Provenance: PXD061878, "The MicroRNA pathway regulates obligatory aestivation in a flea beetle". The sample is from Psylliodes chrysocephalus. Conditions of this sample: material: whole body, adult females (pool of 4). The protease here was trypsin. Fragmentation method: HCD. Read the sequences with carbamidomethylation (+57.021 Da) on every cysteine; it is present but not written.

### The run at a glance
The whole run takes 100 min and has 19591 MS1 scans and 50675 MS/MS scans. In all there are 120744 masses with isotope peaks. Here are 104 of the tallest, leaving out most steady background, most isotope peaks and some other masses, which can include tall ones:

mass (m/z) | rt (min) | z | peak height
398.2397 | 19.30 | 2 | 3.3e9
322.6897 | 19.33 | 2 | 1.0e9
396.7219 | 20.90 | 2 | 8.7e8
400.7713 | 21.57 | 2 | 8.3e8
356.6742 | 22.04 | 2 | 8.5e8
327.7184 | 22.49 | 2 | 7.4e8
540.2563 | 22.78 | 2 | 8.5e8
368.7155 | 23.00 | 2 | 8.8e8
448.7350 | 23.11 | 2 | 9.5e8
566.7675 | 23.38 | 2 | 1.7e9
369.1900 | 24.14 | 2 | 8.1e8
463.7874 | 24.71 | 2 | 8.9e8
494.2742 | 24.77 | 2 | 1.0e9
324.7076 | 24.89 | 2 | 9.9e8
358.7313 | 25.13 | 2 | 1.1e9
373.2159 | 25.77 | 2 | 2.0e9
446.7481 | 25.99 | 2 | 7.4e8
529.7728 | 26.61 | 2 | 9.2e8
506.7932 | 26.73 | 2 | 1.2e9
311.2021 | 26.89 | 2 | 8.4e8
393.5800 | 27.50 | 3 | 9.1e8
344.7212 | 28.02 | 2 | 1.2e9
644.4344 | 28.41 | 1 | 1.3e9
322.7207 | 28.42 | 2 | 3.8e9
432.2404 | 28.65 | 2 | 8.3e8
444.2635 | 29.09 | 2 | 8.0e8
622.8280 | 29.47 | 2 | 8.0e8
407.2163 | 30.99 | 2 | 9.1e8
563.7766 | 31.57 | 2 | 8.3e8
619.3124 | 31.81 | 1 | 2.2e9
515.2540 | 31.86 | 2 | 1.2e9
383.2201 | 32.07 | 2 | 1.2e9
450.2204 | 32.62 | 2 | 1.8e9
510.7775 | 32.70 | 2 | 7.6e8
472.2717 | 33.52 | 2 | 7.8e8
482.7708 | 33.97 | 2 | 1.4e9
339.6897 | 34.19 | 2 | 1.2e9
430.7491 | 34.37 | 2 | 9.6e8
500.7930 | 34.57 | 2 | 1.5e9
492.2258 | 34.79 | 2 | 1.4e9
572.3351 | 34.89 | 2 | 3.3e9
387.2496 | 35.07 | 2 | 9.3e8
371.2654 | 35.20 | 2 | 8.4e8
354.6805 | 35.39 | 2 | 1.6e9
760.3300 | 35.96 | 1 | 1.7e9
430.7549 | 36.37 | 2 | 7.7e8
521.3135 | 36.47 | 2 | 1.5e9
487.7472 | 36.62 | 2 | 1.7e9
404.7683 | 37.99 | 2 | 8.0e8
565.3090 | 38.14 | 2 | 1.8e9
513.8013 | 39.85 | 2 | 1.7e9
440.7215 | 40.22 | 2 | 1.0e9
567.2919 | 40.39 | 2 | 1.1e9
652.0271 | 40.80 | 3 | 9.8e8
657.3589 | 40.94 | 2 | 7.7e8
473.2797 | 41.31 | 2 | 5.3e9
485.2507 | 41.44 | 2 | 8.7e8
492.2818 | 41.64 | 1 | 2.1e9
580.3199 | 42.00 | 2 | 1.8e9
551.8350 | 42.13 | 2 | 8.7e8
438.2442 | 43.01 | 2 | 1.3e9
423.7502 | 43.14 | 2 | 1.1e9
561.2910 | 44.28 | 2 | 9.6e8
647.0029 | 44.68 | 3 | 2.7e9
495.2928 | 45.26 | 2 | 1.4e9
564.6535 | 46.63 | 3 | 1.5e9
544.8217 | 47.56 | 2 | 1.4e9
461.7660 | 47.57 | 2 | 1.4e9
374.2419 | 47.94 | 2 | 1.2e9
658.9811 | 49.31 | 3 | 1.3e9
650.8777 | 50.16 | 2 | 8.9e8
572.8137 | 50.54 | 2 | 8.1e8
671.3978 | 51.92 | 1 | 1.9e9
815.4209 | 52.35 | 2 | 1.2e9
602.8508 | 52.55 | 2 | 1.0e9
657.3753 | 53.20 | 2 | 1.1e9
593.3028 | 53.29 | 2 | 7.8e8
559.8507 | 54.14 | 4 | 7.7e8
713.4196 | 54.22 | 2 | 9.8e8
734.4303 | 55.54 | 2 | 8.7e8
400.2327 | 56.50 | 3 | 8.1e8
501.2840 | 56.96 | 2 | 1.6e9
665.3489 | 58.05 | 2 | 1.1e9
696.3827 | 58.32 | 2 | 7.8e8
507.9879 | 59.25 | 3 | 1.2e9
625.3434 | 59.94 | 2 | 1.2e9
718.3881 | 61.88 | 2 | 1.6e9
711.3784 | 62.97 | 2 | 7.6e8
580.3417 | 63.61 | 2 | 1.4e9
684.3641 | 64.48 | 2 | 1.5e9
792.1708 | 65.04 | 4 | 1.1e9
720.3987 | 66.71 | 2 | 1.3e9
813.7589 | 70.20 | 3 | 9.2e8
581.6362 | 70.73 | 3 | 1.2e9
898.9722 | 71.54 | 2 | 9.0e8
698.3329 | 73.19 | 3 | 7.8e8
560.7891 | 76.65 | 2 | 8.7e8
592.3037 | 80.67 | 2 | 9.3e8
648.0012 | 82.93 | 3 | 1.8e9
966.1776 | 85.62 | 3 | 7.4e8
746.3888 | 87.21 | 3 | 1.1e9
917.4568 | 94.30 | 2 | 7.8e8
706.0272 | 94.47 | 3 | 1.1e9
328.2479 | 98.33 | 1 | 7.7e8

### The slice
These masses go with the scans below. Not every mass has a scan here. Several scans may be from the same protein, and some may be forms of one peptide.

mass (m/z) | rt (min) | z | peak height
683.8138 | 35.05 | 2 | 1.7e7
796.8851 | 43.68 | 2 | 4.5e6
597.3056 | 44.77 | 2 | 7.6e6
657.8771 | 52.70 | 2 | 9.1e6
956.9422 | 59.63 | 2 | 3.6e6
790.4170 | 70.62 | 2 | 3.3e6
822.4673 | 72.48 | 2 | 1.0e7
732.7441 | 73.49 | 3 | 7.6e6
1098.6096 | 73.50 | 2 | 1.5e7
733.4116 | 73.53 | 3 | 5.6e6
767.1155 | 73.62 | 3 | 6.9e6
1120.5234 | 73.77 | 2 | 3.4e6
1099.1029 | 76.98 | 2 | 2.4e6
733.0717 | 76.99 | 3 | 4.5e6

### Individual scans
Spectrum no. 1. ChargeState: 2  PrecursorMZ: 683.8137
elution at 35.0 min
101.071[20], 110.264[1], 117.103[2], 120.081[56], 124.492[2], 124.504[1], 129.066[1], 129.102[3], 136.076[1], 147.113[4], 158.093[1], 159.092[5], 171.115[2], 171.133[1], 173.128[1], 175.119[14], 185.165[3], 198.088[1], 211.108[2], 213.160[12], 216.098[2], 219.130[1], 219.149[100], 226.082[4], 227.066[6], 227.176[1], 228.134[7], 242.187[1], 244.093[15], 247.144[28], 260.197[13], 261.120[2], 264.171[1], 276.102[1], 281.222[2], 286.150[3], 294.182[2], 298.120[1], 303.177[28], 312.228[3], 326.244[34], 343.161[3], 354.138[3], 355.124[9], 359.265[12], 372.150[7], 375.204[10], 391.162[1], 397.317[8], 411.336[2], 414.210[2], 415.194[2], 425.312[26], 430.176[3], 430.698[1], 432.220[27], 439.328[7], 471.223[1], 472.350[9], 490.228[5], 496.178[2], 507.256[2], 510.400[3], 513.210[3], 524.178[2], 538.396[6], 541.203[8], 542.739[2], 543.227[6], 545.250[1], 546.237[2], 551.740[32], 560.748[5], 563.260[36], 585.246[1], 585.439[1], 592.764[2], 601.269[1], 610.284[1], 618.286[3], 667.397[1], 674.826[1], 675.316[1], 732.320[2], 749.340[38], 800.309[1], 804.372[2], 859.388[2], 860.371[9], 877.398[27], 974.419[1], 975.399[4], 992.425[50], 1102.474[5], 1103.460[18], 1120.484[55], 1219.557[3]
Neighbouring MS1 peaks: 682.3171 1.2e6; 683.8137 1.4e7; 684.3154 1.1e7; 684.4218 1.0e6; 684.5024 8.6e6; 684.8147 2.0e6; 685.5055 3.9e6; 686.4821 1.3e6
Candidates, best first:
#1 FVQDQWMEQR - 99%
Annotated peaks: y1 +R = 175.12; y2 +Q = 303.18; y3 +E = 432.22; y4 +M = 563.26; y5 +W = 749.34; y6 +Q = 877.40; y7 +D = 992.43; y8 +Q = 1120.48; y8^2+ = 560.75; y9 +V = 1219.56; y9^2+ = 610.28; b2 +FV = 247.14; b3 +Q = 375.20; b4 +D = 490.23; b5 +Q = 618.29; b6 +W = 804.37; y1-NH3 = 158.09; y2-NH3 = 286.15; y3-H2O = 414.21; y3-NH3 = 415.19; y4-H2O = 545.25; y4-NH3 = 546.24; y5-NH3 = 732.32; y6-H2O = 859.39; y6-NH3 = 860.37; y7-H2O = 974.42; y7-NH3 = 975.40; y8-H2O = 1102.47; y8-NH3 = 1103.46; y8-H2O^2+ = 551.74; a2 = 219.15; internal QD-CO = 216.10; internal VQ = 228.13; internal QD = 244.09; internal VQD = 343.16; internal QDQ = 372.15; internal VQDQ = 471.22; immonium Q = 101.07; immonium F = 120.08; immonium W = 159.09

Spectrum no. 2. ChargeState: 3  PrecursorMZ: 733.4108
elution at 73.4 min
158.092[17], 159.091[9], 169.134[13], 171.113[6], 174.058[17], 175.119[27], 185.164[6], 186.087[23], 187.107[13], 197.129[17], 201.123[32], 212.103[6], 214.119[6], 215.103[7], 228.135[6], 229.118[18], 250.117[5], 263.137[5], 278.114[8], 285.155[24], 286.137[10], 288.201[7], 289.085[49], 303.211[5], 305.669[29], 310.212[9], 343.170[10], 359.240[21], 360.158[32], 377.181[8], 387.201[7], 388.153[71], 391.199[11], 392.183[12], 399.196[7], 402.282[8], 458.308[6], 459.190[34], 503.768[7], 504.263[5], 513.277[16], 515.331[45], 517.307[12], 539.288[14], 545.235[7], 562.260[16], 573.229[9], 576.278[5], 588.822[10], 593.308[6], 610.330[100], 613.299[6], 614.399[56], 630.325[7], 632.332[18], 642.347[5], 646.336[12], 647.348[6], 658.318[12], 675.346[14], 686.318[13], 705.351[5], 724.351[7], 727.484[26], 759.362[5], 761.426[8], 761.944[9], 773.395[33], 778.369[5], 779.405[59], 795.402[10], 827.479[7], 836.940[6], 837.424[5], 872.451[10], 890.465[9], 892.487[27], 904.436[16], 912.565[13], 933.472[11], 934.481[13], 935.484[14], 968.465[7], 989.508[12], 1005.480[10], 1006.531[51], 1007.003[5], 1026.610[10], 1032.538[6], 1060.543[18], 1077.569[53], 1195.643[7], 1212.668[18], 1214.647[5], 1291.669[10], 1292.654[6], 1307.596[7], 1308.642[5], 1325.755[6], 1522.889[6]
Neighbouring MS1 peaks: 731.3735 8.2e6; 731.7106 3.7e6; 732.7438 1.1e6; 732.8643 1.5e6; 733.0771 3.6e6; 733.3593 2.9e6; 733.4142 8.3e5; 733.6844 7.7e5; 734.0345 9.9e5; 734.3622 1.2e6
Candidates, best first:
#1 NAVNYLPVIGENGQIVGVAIR selected as M+2 - 99%
Annotated peaks: y1 +R = 175.12; y2 +I = 288.20; y3 +A = 359.24; y4 +V = 458.31; y5 +G = 515.33; y6 +V = 614.40; y7 +I = 727.48; y9 +GQ = 912.57; y10 +N = 1026.61; y12 +GE = 1212.67; y13 +I = 1325.76; b2 +NA = 186.09; b3 +V = 285.16; b4 +N = 399.20; b5 +Y = 562.26; b6 +L = 675.35; y12-NH3 = 1195.64; b5-NH3 = 545.24; b6-NH3 = 658.32; a2 = 158.09; a6 = 647.35; internal GVA = 228.14; internal LPV = 310.21; internal VNY = 377.18; internal NYL = 391.20

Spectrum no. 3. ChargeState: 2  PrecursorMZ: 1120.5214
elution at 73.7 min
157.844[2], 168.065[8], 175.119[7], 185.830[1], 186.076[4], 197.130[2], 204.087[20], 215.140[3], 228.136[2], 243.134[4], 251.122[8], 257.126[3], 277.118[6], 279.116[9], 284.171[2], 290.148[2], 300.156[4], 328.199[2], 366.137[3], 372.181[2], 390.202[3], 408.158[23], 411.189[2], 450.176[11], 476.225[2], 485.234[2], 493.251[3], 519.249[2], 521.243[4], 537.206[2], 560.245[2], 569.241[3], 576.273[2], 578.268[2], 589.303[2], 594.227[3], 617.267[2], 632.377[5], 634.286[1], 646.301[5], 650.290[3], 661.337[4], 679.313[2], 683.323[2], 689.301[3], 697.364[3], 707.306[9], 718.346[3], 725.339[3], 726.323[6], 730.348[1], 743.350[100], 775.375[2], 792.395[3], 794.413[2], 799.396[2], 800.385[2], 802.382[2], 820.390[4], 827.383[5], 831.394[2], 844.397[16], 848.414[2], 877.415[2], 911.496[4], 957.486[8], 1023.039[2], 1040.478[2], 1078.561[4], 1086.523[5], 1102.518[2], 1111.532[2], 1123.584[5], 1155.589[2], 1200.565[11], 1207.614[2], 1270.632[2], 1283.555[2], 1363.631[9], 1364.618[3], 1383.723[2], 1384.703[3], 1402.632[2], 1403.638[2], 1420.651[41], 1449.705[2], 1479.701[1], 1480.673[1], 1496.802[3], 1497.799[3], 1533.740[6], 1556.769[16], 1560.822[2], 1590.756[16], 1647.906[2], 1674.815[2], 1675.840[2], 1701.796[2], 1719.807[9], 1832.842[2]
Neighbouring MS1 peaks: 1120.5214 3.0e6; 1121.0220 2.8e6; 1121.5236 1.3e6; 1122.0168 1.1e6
Candidates, best first:
#1 MFEIEGIGYNELTPPVCDR - 99%
Annotated peaks: y1 +R = 175.12; y2 +D = 290.15; y3 +C = 450.18; y5 +PV = 646.30; y6 +P = 743.35; y7 +T = 844.40; y8 +L = 957.49; y9 +E = 1086.52; y10 +N = 1200.57; y11 +Y = 1363.63; y12 +G = 1420.65; y13 +I = 1533.74; y14 +G = 1590.76; y15 +E = 1719.81; b2 +MF = 279.12; b3 +E = 408.16; b4 +I = 521.24; b5 +E = 650.29; b6 +G = 707.31; b7 +I = 820.39; b8 +G = 877.42; b9 +Y = 1040.48; b11 +NE = 1283.56; y6-H2O = 725.34; y6-NH3 = 726.32; y12-H2O = 1402.63; y12-NH3 = 1403.64; y15-H2O = 1701.80; b6-H2O = 689.30; b7-H2O = 802.38; b13-NH3 = 1480.67; a2 = 251.12; a4 = 493.25; a6 = 679.31; a7 = 792.40; internal PV = 197.13; internal LT = 215.14; internal GIG = 228.14; internal EI = 243.13; internal FE = 277.12; internal IEG = 300.16; internal FEI = 390.20; internal PPVCD = 569.24

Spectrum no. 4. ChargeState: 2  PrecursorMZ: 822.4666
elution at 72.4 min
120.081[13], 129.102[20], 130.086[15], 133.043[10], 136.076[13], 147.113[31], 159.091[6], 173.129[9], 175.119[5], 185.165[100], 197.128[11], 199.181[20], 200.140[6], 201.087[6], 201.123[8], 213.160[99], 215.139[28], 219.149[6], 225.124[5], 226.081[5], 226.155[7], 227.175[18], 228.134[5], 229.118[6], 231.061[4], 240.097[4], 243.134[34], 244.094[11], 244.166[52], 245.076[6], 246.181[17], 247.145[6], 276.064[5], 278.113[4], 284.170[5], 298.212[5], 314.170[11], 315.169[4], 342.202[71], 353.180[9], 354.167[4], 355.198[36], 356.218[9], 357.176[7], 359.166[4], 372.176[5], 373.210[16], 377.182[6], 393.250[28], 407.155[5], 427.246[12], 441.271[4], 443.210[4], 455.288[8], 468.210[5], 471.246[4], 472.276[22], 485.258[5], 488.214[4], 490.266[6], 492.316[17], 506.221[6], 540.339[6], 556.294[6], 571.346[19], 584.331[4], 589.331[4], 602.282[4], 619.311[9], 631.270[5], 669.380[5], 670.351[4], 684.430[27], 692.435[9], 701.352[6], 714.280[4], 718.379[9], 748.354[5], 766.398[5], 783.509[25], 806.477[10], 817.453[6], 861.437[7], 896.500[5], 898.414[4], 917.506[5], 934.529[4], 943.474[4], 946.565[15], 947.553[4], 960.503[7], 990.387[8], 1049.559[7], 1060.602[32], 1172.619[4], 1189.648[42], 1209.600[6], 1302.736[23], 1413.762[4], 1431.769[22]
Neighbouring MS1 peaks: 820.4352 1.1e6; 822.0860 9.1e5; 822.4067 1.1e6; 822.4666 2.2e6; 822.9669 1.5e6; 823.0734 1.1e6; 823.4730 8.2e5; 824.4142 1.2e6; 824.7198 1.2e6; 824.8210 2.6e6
Candidates, best first:
#1 VLEIENYVLVVEPK - 99%
Annotated peaks: y1 +K = 147.11; y2 +P = 244.17; y3 +E = 373.21; y4 +V = 472.28; y5 +V = 571.35; y6 +L = 684.43; y7 +V = 783.51; y8 +Y = 946.57; y9 +N = 1060.60; y10 +E = 1189.65; y11 +I = 1302.74; y12 +E = 1431.77; b2 +VL = 213.16; b3 +E = 342.20; b4 +I = 455.29; b5 +E = 584.33; b7 +NY = 861.44; b8 +V = 960.50; y1-H2O = 129.10; y1-NH3 = 130.09; y2-H2O = 226.16; y3-H2O = 355.20; y10-NH3 = 1172.62; y12-H2O = 1413.76; b8-NH3 = 943.47; a2 = 185.17; internal VE-CO = 201.12; internal LE-CO = 215.14; internal LE-H2O = 225.12; internal EN-H2O = 226.08; internal VE = 229.12; internal LE = 243.13; internal EN = 244.09; internal NY = 278.11; internal EIE-H2O = 354.17; internal LEI = 356.22; internal IEN = 357.18; internal EIE = 372.18; internal NYV = 377.18; internal ENY = 407.16; internal LVVE = 441.27; internal LEIE = 485.26; internal NYVL = 490.27; immonium Y = 136.08

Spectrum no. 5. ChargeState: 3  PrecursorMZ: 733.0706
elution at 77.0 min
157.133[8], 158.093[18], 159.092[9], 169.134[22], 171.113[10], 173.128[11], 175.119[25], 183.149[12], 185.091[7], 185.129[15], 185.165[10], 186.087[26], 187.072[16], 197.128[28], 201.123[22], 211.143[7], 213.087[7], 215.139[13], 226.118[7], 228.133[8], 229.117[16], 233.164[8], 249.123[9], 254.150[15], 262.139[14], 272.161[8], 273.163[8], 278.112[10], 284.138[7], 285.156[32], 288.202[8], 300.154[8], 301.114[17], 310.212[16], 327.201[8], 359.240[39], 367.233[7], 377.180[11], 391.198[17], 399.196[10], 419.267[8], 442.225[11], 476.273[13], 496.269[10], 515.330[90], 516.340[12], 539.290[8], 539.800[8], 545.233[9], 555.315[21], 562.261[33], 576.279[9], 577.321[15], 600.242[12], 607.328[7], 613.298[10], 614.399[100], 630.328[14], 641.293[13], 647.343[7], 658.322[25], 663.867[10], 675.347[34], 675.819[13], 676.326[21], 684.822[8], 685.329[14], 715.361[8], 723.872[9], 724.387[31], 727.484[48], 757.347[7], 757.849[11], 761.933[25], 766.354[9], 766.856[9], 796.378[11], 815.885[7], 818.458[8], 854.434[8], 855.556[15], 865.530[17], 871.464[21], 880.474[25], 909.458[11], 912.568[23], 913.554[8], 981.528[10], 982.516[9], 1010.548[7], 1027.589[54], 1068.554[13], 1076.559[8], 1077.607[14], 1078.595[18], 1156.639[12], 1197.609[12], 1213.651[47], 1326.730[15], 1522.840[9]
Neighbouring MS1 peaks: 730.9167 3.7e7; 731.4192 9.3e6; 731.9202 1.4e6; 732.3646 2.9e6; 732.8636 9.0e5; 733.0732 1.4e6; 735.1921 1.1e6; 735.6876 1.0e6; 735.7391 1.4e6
Candidates, best first:
#1 NAVNYLPVIGEN[Deamidated]GQIVGVAIR - 98%
Annotated peaks: y1 +R = 175.12; y2 +I = 288.20; y3 +A = 359.24; y5 +GV = 515.33; y6 +V = 614.40; y7 +I = 727.48; y9 +GQ = 912.57; y10 +N[Deamidated] = 1027.59; y11 +E = 1156.64; y12 +G = 1213.65; y12^2+ = 607.33; y13 +I = 1326.73; y13^2+ = 663.87; y15 +PV = 1522.84; y15^2+ = 761.93; b2 +NA = 186.09; b3 +V = 285.16; b4 +N = 399.20; b5 +Y = 562.26; b6 +L = 675.35; b8 +PV = 871.46; y10-NH3 = 1010.55; b5-NH3 = 545.23; b6-NH3 = 658.32; b8-NH3 = 854.43; a2 = 158.09; internal AI-CO = 157.13; internal PV-CO = 169.13; internal AV = 171.11; internal LP-CO = 183.15; internal AI = 185.13; internal GE = 187.07; internal PV = 197.13; internal LP = 211.14; internal GVA = 228.13; internal NY = 278.11; internal IGE = 300.15; internal N[Deamidated]GQ = 301.11; internal LPV = 310.21; internal VGVA = 327.20; internal PVIG = 367.23; internal VNY = 377.18; internal NYL = 391.20

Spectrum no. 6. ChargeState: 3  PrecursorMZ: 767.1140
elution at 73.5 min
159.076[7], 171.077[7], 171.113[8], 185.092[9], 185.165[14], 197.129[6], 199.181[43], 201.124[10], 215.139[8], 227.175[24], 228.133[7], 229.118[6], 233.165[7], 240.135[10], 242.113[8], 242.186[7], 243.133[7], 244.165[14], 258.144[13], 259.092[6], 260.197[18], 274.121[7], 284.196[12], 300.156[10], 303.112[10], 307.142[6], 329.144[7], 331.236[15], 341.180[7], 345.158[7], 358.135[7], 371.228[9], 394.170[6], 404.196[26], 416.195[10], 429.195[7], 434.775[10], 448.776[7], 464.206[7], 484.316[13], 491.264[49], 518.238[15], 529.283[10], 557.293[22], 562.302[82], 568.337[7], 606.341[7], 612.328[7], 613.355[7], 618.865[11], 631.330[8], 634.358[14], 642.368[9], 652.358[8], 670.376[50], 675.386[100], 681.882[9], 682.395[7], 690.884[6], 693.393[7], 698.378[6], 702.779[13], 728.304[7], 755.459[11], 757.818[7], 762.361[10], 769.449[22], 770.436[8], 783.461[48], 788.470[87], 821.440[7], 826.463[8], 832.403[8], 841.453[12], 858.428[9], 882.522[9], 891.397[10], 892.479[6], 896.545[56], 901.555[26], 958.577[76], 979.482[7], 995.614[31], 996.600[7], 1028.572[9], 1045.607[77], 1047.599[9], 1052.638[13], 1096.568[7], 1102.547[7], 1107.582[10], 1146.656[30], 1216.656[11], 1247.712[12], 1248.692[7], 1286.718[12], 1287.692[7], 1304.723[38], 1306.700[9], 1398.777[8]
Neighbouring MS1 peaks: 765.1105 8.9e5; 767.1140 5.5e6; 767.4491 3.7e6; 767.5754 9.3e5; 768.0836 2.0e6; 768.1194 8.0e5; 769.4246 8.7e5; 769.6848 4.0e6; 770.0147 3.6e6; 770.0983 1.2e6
Candidates, best first:
#1 LIKEEGLLVGTTSGLLLACALK - 99%
Annotated peaks: y2 +LK = 260.20; y3 +A = 331.24; y4 +C = 491.26; y5 +A = 562.30; y6 +L = 675.39; y7 +L = 788.47; y8 +L = 901.56; y9 +G = 958.58; y10 +S = 1045.61; y11 +T = 1146.66; y12 +T = 1247.71; y13 +G = 1304.72; b2 +LI = 227.18; b4 +KE = 484.32; b5 +E = 613.36; b6 +G = 670.38; b7 +L = 783.46; b8 +L = 896.55; b8^2+ = 448.78; b9 +V = 995.61; b10 +G = 1052.64; b14 = 1398.78; y2-H2O = 242.19; y10-NH3 = 1028.57; y13-H2O = 1286.72; y13-NH3 = 1287.69; y14-H2O^2+ = 693.39; b11-H2O^2+ = 568.34; b12-H2O^2+ = 618.87; b14-H2O^2+ = 690.88; a2 = 199.18; internal GT = 159.08; internal GL = 171.11; internal KE-H2O = 240.14; internal KE = 258.14; internal EE = 259.09; internal GLL = 284.20; internal EGL = 300.16; internal ACA = 303.11; internal LAC = 345.16; internal IKE = 371.23; internal LACA = 416.20

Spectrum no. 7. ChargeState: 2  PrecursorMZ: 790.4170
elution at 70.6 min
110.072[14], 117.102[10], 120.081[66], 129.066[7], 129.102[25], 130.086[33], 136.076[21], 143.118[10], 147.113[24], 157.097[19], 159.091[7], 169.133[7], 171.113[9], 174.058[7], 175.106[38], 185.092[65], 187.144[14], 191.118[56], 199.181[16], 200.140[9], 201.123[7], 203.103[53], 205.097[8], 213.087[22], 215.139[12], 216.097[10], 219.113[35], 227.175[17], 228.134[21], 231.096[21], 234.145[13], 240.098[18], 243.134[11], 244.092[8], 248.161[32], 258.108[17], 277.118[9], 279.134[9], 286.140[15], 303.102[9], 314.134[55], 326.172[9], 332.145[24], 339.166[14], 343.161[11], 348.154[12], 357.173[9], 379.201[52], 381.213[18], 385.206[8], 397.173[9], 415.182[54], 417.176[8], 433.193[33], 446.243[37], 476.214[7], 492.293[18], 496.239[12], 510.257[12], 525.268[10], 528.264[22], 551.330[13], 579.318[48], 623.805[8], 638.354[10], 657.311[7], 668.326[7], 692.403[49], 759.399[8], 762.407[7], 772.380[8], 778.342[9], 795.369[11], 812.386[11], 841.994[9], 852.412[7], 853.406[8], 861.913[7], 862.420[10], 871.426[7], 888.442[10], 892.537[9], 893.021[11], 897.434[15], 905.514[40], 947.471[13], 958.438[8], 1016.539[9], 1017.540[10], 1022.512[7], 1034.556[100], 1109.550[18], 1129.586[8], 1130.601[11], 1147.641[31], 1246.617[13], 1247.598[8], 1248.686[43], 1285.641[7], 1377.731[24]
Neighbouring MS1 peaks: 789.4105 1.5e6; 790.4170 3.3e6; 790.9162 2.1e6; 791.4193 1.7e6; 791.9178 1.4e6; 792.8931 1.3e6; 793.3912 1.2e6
Candidates, best first:
#1 TTETIENVLSIMTK - 99%
Annotated peaks: y1 +K = 147.11; y2 +T = 248.16; y3 +M = 379.20; y5 +SI = 579.32; y6 +L = 692.40; y8 +NV = 905.51; y9 +E = 1034.56; y10 +I = 1147.64; y11 +T = 1248.69; y12 +E = 1377.73; b2 +TT = 203.10; b3 +E = 332.15; b4 +T = 433.19; y1-H2O = 129.10; y1-NH3 = 130.09; y9-H2O = 1016.54; b2-H2O = 185.09; b3-H2O = 314.13; b4-H2O = 415.18; b5-H2O = 528.26; b6-H2O = 657.31; a2 = 175.11; internal TI-CO = 187.14; internal LS = 201.12; internal TE-H2O = 213.09; internal TI = 215.14; internal EN-CO = 216.10; internal TE = 231.10; internal IE = 243.13; internal EN = 244.09; internal ENV = 343.16; y9-H2O M+1 = 1017.54

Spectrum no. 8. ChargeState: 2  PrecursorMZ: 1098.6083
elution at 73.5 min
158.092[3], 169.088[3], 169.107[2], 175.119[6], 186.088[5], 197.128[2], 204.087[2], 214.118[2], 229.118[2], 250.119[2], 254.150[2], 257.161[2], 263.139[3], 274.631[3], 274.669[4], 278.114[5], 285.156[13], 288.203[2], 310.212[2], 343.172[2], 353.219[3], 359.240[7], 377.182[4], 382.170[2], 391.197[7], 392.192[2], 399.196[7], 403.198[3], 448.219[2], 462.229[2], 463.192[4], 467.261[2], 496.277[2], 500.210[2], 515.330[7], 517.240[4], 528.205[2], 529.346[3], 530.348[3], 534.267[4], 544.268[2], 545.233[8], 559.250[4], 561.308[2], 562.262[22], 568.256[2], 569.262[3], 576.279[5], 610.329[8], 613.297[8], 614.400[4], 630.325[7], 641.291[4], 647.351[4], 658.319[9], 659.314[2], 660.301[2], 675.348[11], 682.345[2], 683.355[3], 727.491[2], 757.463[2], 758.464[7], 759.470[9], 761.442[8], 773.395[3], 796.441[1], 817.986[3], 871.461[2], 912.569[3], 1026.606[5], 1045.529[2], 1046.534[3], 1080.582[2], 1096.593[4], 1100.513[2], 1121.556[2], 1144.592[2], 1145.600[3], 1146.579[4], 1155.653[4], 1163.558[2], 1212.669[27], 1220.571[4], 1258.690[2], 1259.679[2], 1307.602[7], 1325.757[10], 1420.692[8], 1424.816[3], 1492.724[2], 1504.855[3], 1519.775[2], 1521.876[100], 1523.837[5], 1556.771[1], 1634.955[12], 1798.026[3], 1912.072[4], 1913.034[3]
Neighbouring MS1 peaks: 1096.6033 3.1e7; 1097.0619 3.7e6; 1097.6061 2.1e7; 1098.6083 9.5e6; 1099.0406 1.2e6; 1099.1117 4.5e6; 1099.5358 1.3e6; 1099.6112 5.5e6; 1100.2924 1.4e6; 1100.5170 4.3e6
Compared with scan 5, this peptide measures about 0.99 Da lighter. Recurring here: that scan's b8, y1, y2, y3, y5, y6, y7 and y9. Moved by the same mass: that scan's y10 to 1026.61, y11 to 1155.65, y12 to 1212.67, y13 to 1325.76, y15 to 1521.88.
Candidates, best first:
#1 NAVNYLPVIGENGQIVGVAIR - 99%
Annotated peaks: y1 +R = 175.12; y2 +I = 288.20; y3 +A = 359.24; y5 +GV = 515.33; y6 +V = 614.40; y7 +I = 727.49; y9 +GQ = 912.57; y10 +N = 1026.61; y11 +E = 1155.65; y12 +G = 1212.67; y13 +I = 1325.76; y14 +V = 1424.82; y15 +P = 1521.88; y15^2+ = 761.44; y16 +L = 1634.96; y16^2+ = 817.99; y17 +Y = 1798.03; y18 +N = 1912.07; b2 +NA = 186.09; b3 +V = 285.16; b4 +N = 399.20; b5 +Y = 562.26; b6 +L = 675.35; b8 +PV = 871.46; y15-NH3 = 1504.86; b4-NH3 = 382.17; b5-NH3 = 545.23; b6-NH3 = 658.32; a2 = 158.09; a3 = 257.16; a5 = 534.27; a6 = 647.35; internal PV = 197.13; internal VN = 214.12; internal NY-CO = 250.12; internal NY = 278.11; internal LPV = 310.21; internal VNY = 377.18; internal NYL = 391.20; internal AVNY = 448.22; internal PVIGE = 496.28

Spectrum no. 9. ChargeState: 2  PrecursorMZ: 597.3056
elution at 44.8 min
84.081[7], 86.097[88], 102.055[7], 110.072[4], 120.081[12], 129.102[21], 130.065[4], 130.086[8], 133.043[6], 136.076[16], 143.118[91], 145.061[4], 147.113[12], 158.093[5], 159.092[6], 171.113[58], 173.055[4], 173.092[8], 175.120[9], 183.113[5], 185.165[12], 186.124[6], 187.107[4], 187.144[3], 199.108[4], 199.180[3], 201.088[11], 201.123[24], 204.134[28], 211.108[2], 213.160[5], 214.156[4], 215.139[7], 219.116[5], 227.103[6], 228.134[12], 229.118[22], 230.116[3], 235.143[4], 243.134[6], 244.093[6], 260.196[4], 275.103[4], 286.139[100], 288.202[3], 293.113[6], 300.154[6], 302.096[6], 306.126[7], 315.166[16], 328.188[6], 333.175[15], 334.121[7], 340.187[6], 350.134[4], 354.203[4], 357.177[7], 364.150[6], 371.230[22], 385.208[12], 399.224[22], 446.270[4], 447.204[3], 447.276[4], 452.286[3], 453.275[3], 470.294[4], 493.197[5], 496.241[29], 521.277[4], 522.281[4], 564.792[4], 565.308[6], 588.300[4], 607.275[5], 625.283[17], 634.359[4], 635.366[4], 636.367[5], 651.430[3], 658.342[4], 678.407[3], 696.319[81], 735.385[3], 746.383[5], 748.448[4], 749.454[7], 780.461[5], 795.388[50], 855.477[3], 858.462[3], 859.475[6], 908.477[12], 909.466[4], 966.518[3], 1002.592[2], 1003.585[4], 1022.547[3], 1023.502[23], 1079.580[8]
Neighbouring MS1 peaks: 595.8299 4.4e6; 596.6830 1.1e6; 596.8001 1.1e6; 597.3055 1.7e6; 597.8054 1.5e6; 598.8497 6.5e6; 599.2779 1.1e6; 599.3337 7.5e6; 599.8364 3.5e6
Candidates, best first:
#1 GLDLVAEYEGK - 99%
Annotated peaks: y1 +K = 147.11; y2 +G = 204.13; y3 +E = 333.18; y4 +Y = 496.24; y5 +E = 625.28; y6 +A = 696.32; y7 +V = 795.39; y8 +L = 908.48; y9 +D = 1023.50; b2 +GL = 171.11; b3 +D = 286.14; b4 +L = 399.22; y1-H2O = 129.10; y1-NH3 = 130.09; y2-H2O = 186.12; y2-NH3 = 187.11; y3-H2O = 315.17; y5-H2O = 607.28; a2 = 143.12; a4 = 371.23; precursor-H2O^2+ = 588.30; internal AE-CO = 173.09; internal LV-CO = 185.17; internal AE = 201.09; internal LD-CO = 201.12; internal LV = 213.16; internal LD = 229.12; internal EY-H2O = 275.10; internal EY = 293.11; internal VAE = 300.15; internal DLV = 328.19; internal YEG = 350.13; internal AEY = 364.15; immonium K-NH3 = 84.08; immonium L/I = 86.10; immonium E = 102.06; immonium Y = 136.08

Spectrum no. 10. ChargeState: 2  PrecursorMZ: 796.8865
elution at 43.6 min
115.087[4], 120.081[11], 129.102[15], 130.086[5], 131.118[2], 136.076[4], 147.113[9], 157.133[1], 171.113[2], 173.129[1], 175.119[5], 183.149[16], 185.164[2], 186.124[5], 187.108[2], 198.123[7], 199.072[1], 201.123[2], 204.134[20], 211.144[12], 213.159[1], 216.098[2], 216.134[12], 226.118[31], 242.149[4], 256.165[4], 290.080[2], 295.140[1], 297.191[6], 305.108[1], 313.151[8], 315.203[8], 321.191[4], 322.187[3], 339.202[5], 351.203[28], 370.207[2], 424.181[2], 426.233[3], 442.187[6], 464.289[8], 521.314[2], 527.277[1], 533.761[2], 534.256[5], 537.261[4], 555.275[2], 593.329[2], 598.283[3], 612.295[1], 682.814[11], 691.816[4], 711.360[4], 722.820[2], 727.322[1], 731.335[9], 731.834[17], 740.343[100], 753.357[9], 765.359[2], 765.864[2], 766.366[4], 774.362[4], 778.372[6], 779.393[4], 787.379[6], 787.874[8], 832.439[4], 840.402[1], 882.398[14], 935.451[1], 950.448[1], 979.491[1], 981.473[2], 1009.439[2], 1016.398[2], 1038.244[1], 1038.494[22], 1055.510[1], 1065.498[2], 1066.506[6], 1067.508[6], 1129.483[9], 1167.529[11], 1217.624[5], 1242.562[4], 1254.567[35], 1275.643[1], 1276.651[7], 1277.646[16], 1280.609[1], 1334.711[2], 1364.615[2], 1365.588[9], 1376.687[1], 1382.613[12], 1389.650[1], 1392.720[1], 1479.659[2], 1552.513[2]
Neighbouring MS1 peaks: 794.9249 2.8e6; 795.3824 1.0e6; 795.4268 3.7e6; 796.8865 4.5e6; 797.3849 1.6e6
Candidates, best first:
#1 IPQSEGVECEIFGK - 99%
Annotated peaks: y1 +K = 147.11; y2 +G = 204.13; y3 +F = 351.20; y4 +I = 464.29; y5 +E = 593.33; y6 +C = 753.36; y7 +E = 882.40; y8 +V = 981.47; y9 +G = 1038.49; y10 +E = 1167.53; y11 +S = 1254.57; y12 +Q = 1382.61; y12^2+ = 691.82; y13 +P = 1479.66; y13^2+ = 740.34; b2 +IP = 211.14; b3 +Q = 339.20; b4 +S = 426.23; b5 +E = 555.28; b6 +G = 612.30; b7 +V = 711.36; b8 +E = 840.40; b10 +CE = 1129.48; b11 +I = 1242.56; b12 +F = 1389.65; y1-H2O = 129.10; y1-NH3 = 130.09; y2-H2O = 186.12; y2-NH3 = 187.11; y12-H2O = 1364.62; y12-NH3 = 1365.59; y12-H2O^2+ = 682.81; y13-H2O^2+ = 731.34; y13-NH3^2+ = 731.83; b3-H2O = 321.19; b5-H2O = 537.26; a2 = 183.15; precursor-H2O^2+ = 787.87; internal PQ-CO = 198.12; internal QS = 216.10; internal PQ = 226.12; internal EC = 290.08; internal PQS-H2O = 295.14; internal PQS = 313.15; internal PQSEGV = 598.28; immonium F = 120.08

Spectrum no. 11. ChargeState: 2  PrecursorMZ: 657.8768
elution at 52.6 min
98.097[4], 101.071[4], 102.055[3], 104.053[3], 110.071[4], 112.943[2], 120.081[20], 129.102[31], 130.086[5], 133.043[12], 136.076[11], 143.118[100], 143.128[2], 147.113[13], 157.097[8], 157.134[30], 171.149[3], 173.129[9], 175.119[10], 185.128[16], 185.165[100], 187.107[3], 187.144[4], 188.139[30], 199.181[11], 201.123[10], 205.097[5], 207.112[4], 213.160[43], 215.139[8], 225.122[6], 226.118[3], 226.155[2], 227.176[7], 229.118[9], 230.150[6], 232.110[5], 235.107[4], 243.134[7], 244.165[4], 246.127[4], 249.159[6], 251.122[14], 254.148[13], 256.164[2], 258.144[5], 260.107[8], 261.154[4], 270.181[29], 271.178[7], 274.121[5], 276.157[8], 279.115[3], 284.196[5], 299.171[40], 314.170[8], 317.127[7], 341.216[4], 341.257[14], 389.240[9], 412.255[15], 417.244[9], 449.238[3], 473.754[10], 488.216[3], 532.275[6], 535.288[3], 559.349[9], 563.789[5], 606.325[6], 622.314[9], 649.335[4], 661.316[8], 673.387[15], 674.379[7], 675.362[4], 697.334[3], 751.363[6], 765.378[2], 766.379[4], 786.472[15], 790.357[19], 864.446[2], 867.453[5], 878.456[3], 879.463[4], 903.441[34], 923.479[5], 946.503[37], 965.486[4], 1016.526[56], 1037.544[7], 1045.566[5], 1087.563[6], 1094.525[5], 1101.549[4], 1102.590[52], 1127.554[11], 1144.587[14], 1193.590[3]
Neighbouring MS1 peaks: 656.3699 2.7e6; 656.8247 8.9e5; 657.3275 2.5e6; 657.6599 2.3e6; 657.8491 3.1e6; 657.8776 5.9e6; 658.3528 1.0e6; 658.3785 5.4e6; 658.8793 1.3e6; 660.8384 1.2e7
Candidates, best first:
#1 LVGVCLNGIIEK - 99%
Annotated peaks: y1 +K = 147.11; y2 +E = 276.16; y3 +I = 389.24; y5 +GI = 559.35; y6 +N = 673.39; y7 +L = 786.47; y8 +C = 946.50; y8^2+ = 473.75; y9 +V = 1045.57; y10 +G = 1102.59; b2 +LV = 213.16; b3 +G = 270.18; y1-H2O = 129.10; y1-NH3 = 130.09; y2-H2O = 258.14; a2 = 185.17; internal VGV = 256.16; internal GII = 284.20; internal GVC = 317.13; immonium E = 102.06; immonium C(cam) = 133.04

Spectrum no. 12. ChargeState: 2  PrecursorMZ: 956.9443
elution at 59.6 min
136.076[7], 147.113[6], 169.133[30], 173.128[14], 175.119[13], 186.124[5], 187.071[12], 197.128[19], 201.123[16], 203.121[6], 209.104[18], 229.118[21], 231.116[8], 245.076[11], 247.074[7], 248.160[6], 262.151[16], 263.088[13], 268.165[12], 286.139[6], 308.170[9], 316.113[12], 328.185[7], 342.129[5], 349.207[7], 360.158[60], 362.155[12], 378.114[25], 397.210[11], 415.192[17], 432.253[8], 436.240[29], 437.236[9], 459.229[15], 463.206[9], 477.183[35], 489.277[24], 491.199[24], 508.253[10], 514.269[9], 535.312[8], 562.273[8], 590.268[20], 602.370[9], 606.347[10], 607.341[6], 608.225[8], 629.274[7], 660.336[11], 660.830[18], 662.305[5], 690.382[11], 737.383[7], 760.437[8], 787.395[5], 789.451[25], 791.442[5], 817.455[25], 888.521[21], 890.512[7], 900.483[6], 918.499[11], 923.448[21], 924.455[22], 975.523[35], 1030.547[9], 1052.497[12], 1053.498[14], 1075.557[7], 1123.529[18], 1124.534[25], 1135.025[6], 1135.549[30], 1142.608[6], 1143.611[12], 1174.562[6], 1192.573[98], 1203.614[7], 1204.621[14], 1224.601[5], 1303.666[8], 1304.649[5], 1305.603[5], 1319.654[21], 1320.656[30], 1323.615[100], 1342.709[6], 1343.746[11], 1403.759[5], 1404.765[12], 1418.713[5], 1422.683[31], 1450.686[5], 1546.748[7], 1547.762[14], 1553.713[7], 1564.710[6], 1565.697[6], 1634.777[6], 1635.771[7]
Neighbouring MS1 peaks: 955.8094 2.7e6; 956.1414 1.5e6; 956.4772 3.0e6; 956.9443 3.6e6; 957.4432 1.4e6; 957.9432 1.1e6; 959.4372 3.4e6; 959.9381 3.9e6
Candidates, best first:
#1 IDMMVMGCGTGGTLGGISR - 99%
Annotated peaks: y1 +R = 175.12; y2 +S = 262.15; y4 +GI = 432.25; y5 +G = 489.28; y8 +GTL = 760.44; y9 +G = 817.46; y10 +T = 918.50; y11 +G = 975.52; y12 +C = 1135.55; y13 +G = 1192.57; y14 +M = 1323.62; y14^2+ = 662.31; y15 +V = 1422.68; y16 +M = 1553.71; b2 +ID = 229.12; b3 +M = 360.16; b4 +M = 491.20; b5 +V = 590.27; y10-H2O = 900.48; y13-H2O = 1174.56; y14-H2O = 1305.60; a2 = 201.12; a4 = 463.21; a5 = 562.27; internal MMV = 362.16; internal DMM = 378.11; internal DMMV = 477.18

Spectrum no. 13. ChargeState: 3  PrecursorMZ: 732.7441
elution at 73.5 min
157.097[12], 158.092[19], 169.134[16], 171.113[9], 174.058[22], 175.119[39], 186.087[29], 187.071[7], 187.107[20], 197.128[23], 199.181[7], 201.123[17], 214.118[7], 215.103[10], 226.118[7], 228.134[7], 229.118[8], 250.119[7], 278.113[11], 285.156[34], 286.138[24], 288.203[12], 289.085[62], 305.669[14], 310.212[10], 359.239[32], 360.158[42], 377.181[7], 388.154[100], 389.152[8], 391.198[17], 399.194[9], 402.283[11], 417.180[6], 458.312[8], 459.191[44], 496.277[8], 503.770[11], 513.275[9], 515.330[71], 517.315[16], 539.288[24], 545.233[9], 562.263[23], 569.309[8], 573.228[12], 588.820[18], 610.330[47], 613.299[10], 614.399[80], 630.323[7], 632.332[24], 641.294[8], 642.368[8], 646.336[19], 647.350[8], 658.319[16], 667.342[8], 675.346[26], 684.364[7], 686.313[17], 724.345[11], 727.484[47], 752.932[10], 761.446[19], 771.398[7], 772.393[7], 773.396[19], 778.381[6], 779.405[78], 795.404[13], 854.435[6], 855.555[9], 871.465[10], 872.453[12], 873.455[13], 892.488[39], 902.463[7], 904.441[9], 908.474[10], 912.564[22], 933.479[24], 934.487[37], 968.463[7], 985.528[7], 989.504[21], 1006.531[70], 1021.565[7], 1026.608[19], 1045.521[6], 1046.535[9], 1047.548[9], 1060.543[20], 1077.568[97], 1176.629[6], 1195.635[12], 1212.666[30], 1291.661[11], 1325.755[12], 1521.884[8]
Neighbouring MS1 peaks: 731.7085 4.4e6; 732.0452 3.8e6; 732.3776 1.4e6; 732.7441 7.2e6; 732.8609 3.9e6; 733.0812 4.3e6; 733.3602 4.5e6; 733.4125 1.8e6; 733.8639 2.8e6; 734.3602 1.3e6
Same neutral mass as scan 8, at another charge and at about the same time. Recurring here: that scan's y6, y7, y9, y10, y12, y13, y15 and y15^2+.
Candidates, best first:
#1 NAVNYLPVIGENGQIVGVAIR - 99%
Annotated peaks: y1 +R = 175.12; y2 +I = 288.20; y3 +A = 359.24; y4 +V = 458.31; y5 +G = 515.33; y6 +V = 614.40; y7 +I = 727.48; y9 +GQ = 912.56; y10 +N = 1026.61; y12 +GE = 1212.67; y13 +I = 1325.76; y15 +PV = 1521.88; y15^2+ = 761.45; b2 +NA = 186.09; b3 +V = 285.16; b4 +N = 399.19; b5 +Y = 562.26; b6 +L = 675.35; b7 +P = 772.39; b8 +V = 871.47; y12-NH3 = 1195.64; y15-NH3^2+ = 752.93; b5-NH3 = 545.23; b6-NH3 = 658.32; b8-NH3 = 854.44; a2 = 158.09; a6 = 647.35; internal GVA = 228.13; internal LPV = 310.21; internal VNY = 377.18; internal NYL = 391.20; internal PVIGE = 496.28

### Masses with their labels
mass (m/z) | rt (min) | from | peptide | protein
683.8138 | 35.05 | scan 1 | FVQDQWMEQR | cystathionine beta-synthase (A0A9P0CUV8)
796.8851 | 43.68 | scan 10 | IPQSEGVECEIFGK | cystathionine beta-synthase (A0A9P0CUV8)
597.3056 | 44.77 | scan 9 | GLDLVAEYEGK | aralkylamine N-acetyltransferase (A0A9P0CNP1)
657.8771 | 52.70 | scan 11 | LVGVCLNGIIEK | aralkylamine N-acetyltransferase (A0A9P0CNP1)
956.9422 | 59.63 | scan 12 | IDMMVMGCGTGGTLGGISR | cystathionine beta-synthase (A0A9P0CUV8)
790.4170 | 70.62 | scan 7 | TTETIENVLSIMTK | cystathionine beta-synthase (A0A9P0CUV8)
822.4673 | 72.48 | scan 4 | VLEIENYVLVVEPK | cystathionine beta-synthase (A0A9P0CUV8)
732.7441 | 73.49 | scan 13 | NAVNYLPVIGENGQIVGVAIR | cystathionine beta-synthase (A0A9P0CUV8)
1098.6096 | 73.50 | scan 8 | NAVNYLPVIGENGQIVGVAIR | cystathionine beta-synthase (A0A9P0CUV8)
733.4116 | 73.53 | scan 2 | NAVNYLPVIGENGQIVGVAIR selected as M+2 | cystathionine beta-synthase (A0A9P0CUV8)
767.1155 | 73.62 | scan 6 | LIKEEGLLVGTTSGLLLACALK | cystathionine beta-synthase (A0A9P0CUV8)
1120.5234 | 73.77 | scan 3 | MFEIEGIGYNELTPPVCDR | cystathionine beta-synthase (A0A9P0CUV8)
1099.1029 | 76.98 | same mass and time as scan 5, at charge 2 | NAVNYLPVIGEN[Deamidated]GQIVGVAIR | cystathionine beta-synthase (A0A9P0CUV8)
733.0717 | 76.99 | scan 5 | NAVNYLPVIGEN[Deamidated]GQIVGVAIR | cystathionine beta-synthase (A0A9P0CUV8)

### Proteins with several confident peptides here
- Scans 1, 2, 3, 4, 5, 6, 7, 8, 10, 12 and 13: 8 peptides of cystathionine beta-synthase (PSYICH_LOCUS7836, A0A9P0CUV8). These scans cover residues 68-81, 221-239, 273-291, 312-333, 361-370, 401-435 and 477-490 of its 515 residues.
- Scans 9 and 11: 2 peptides of aralkylamine N-acetyltransferase (PSYICH_LOCUS6081, A0A9P0CNP1). These scans cover residues 62-84 of its 215 residues.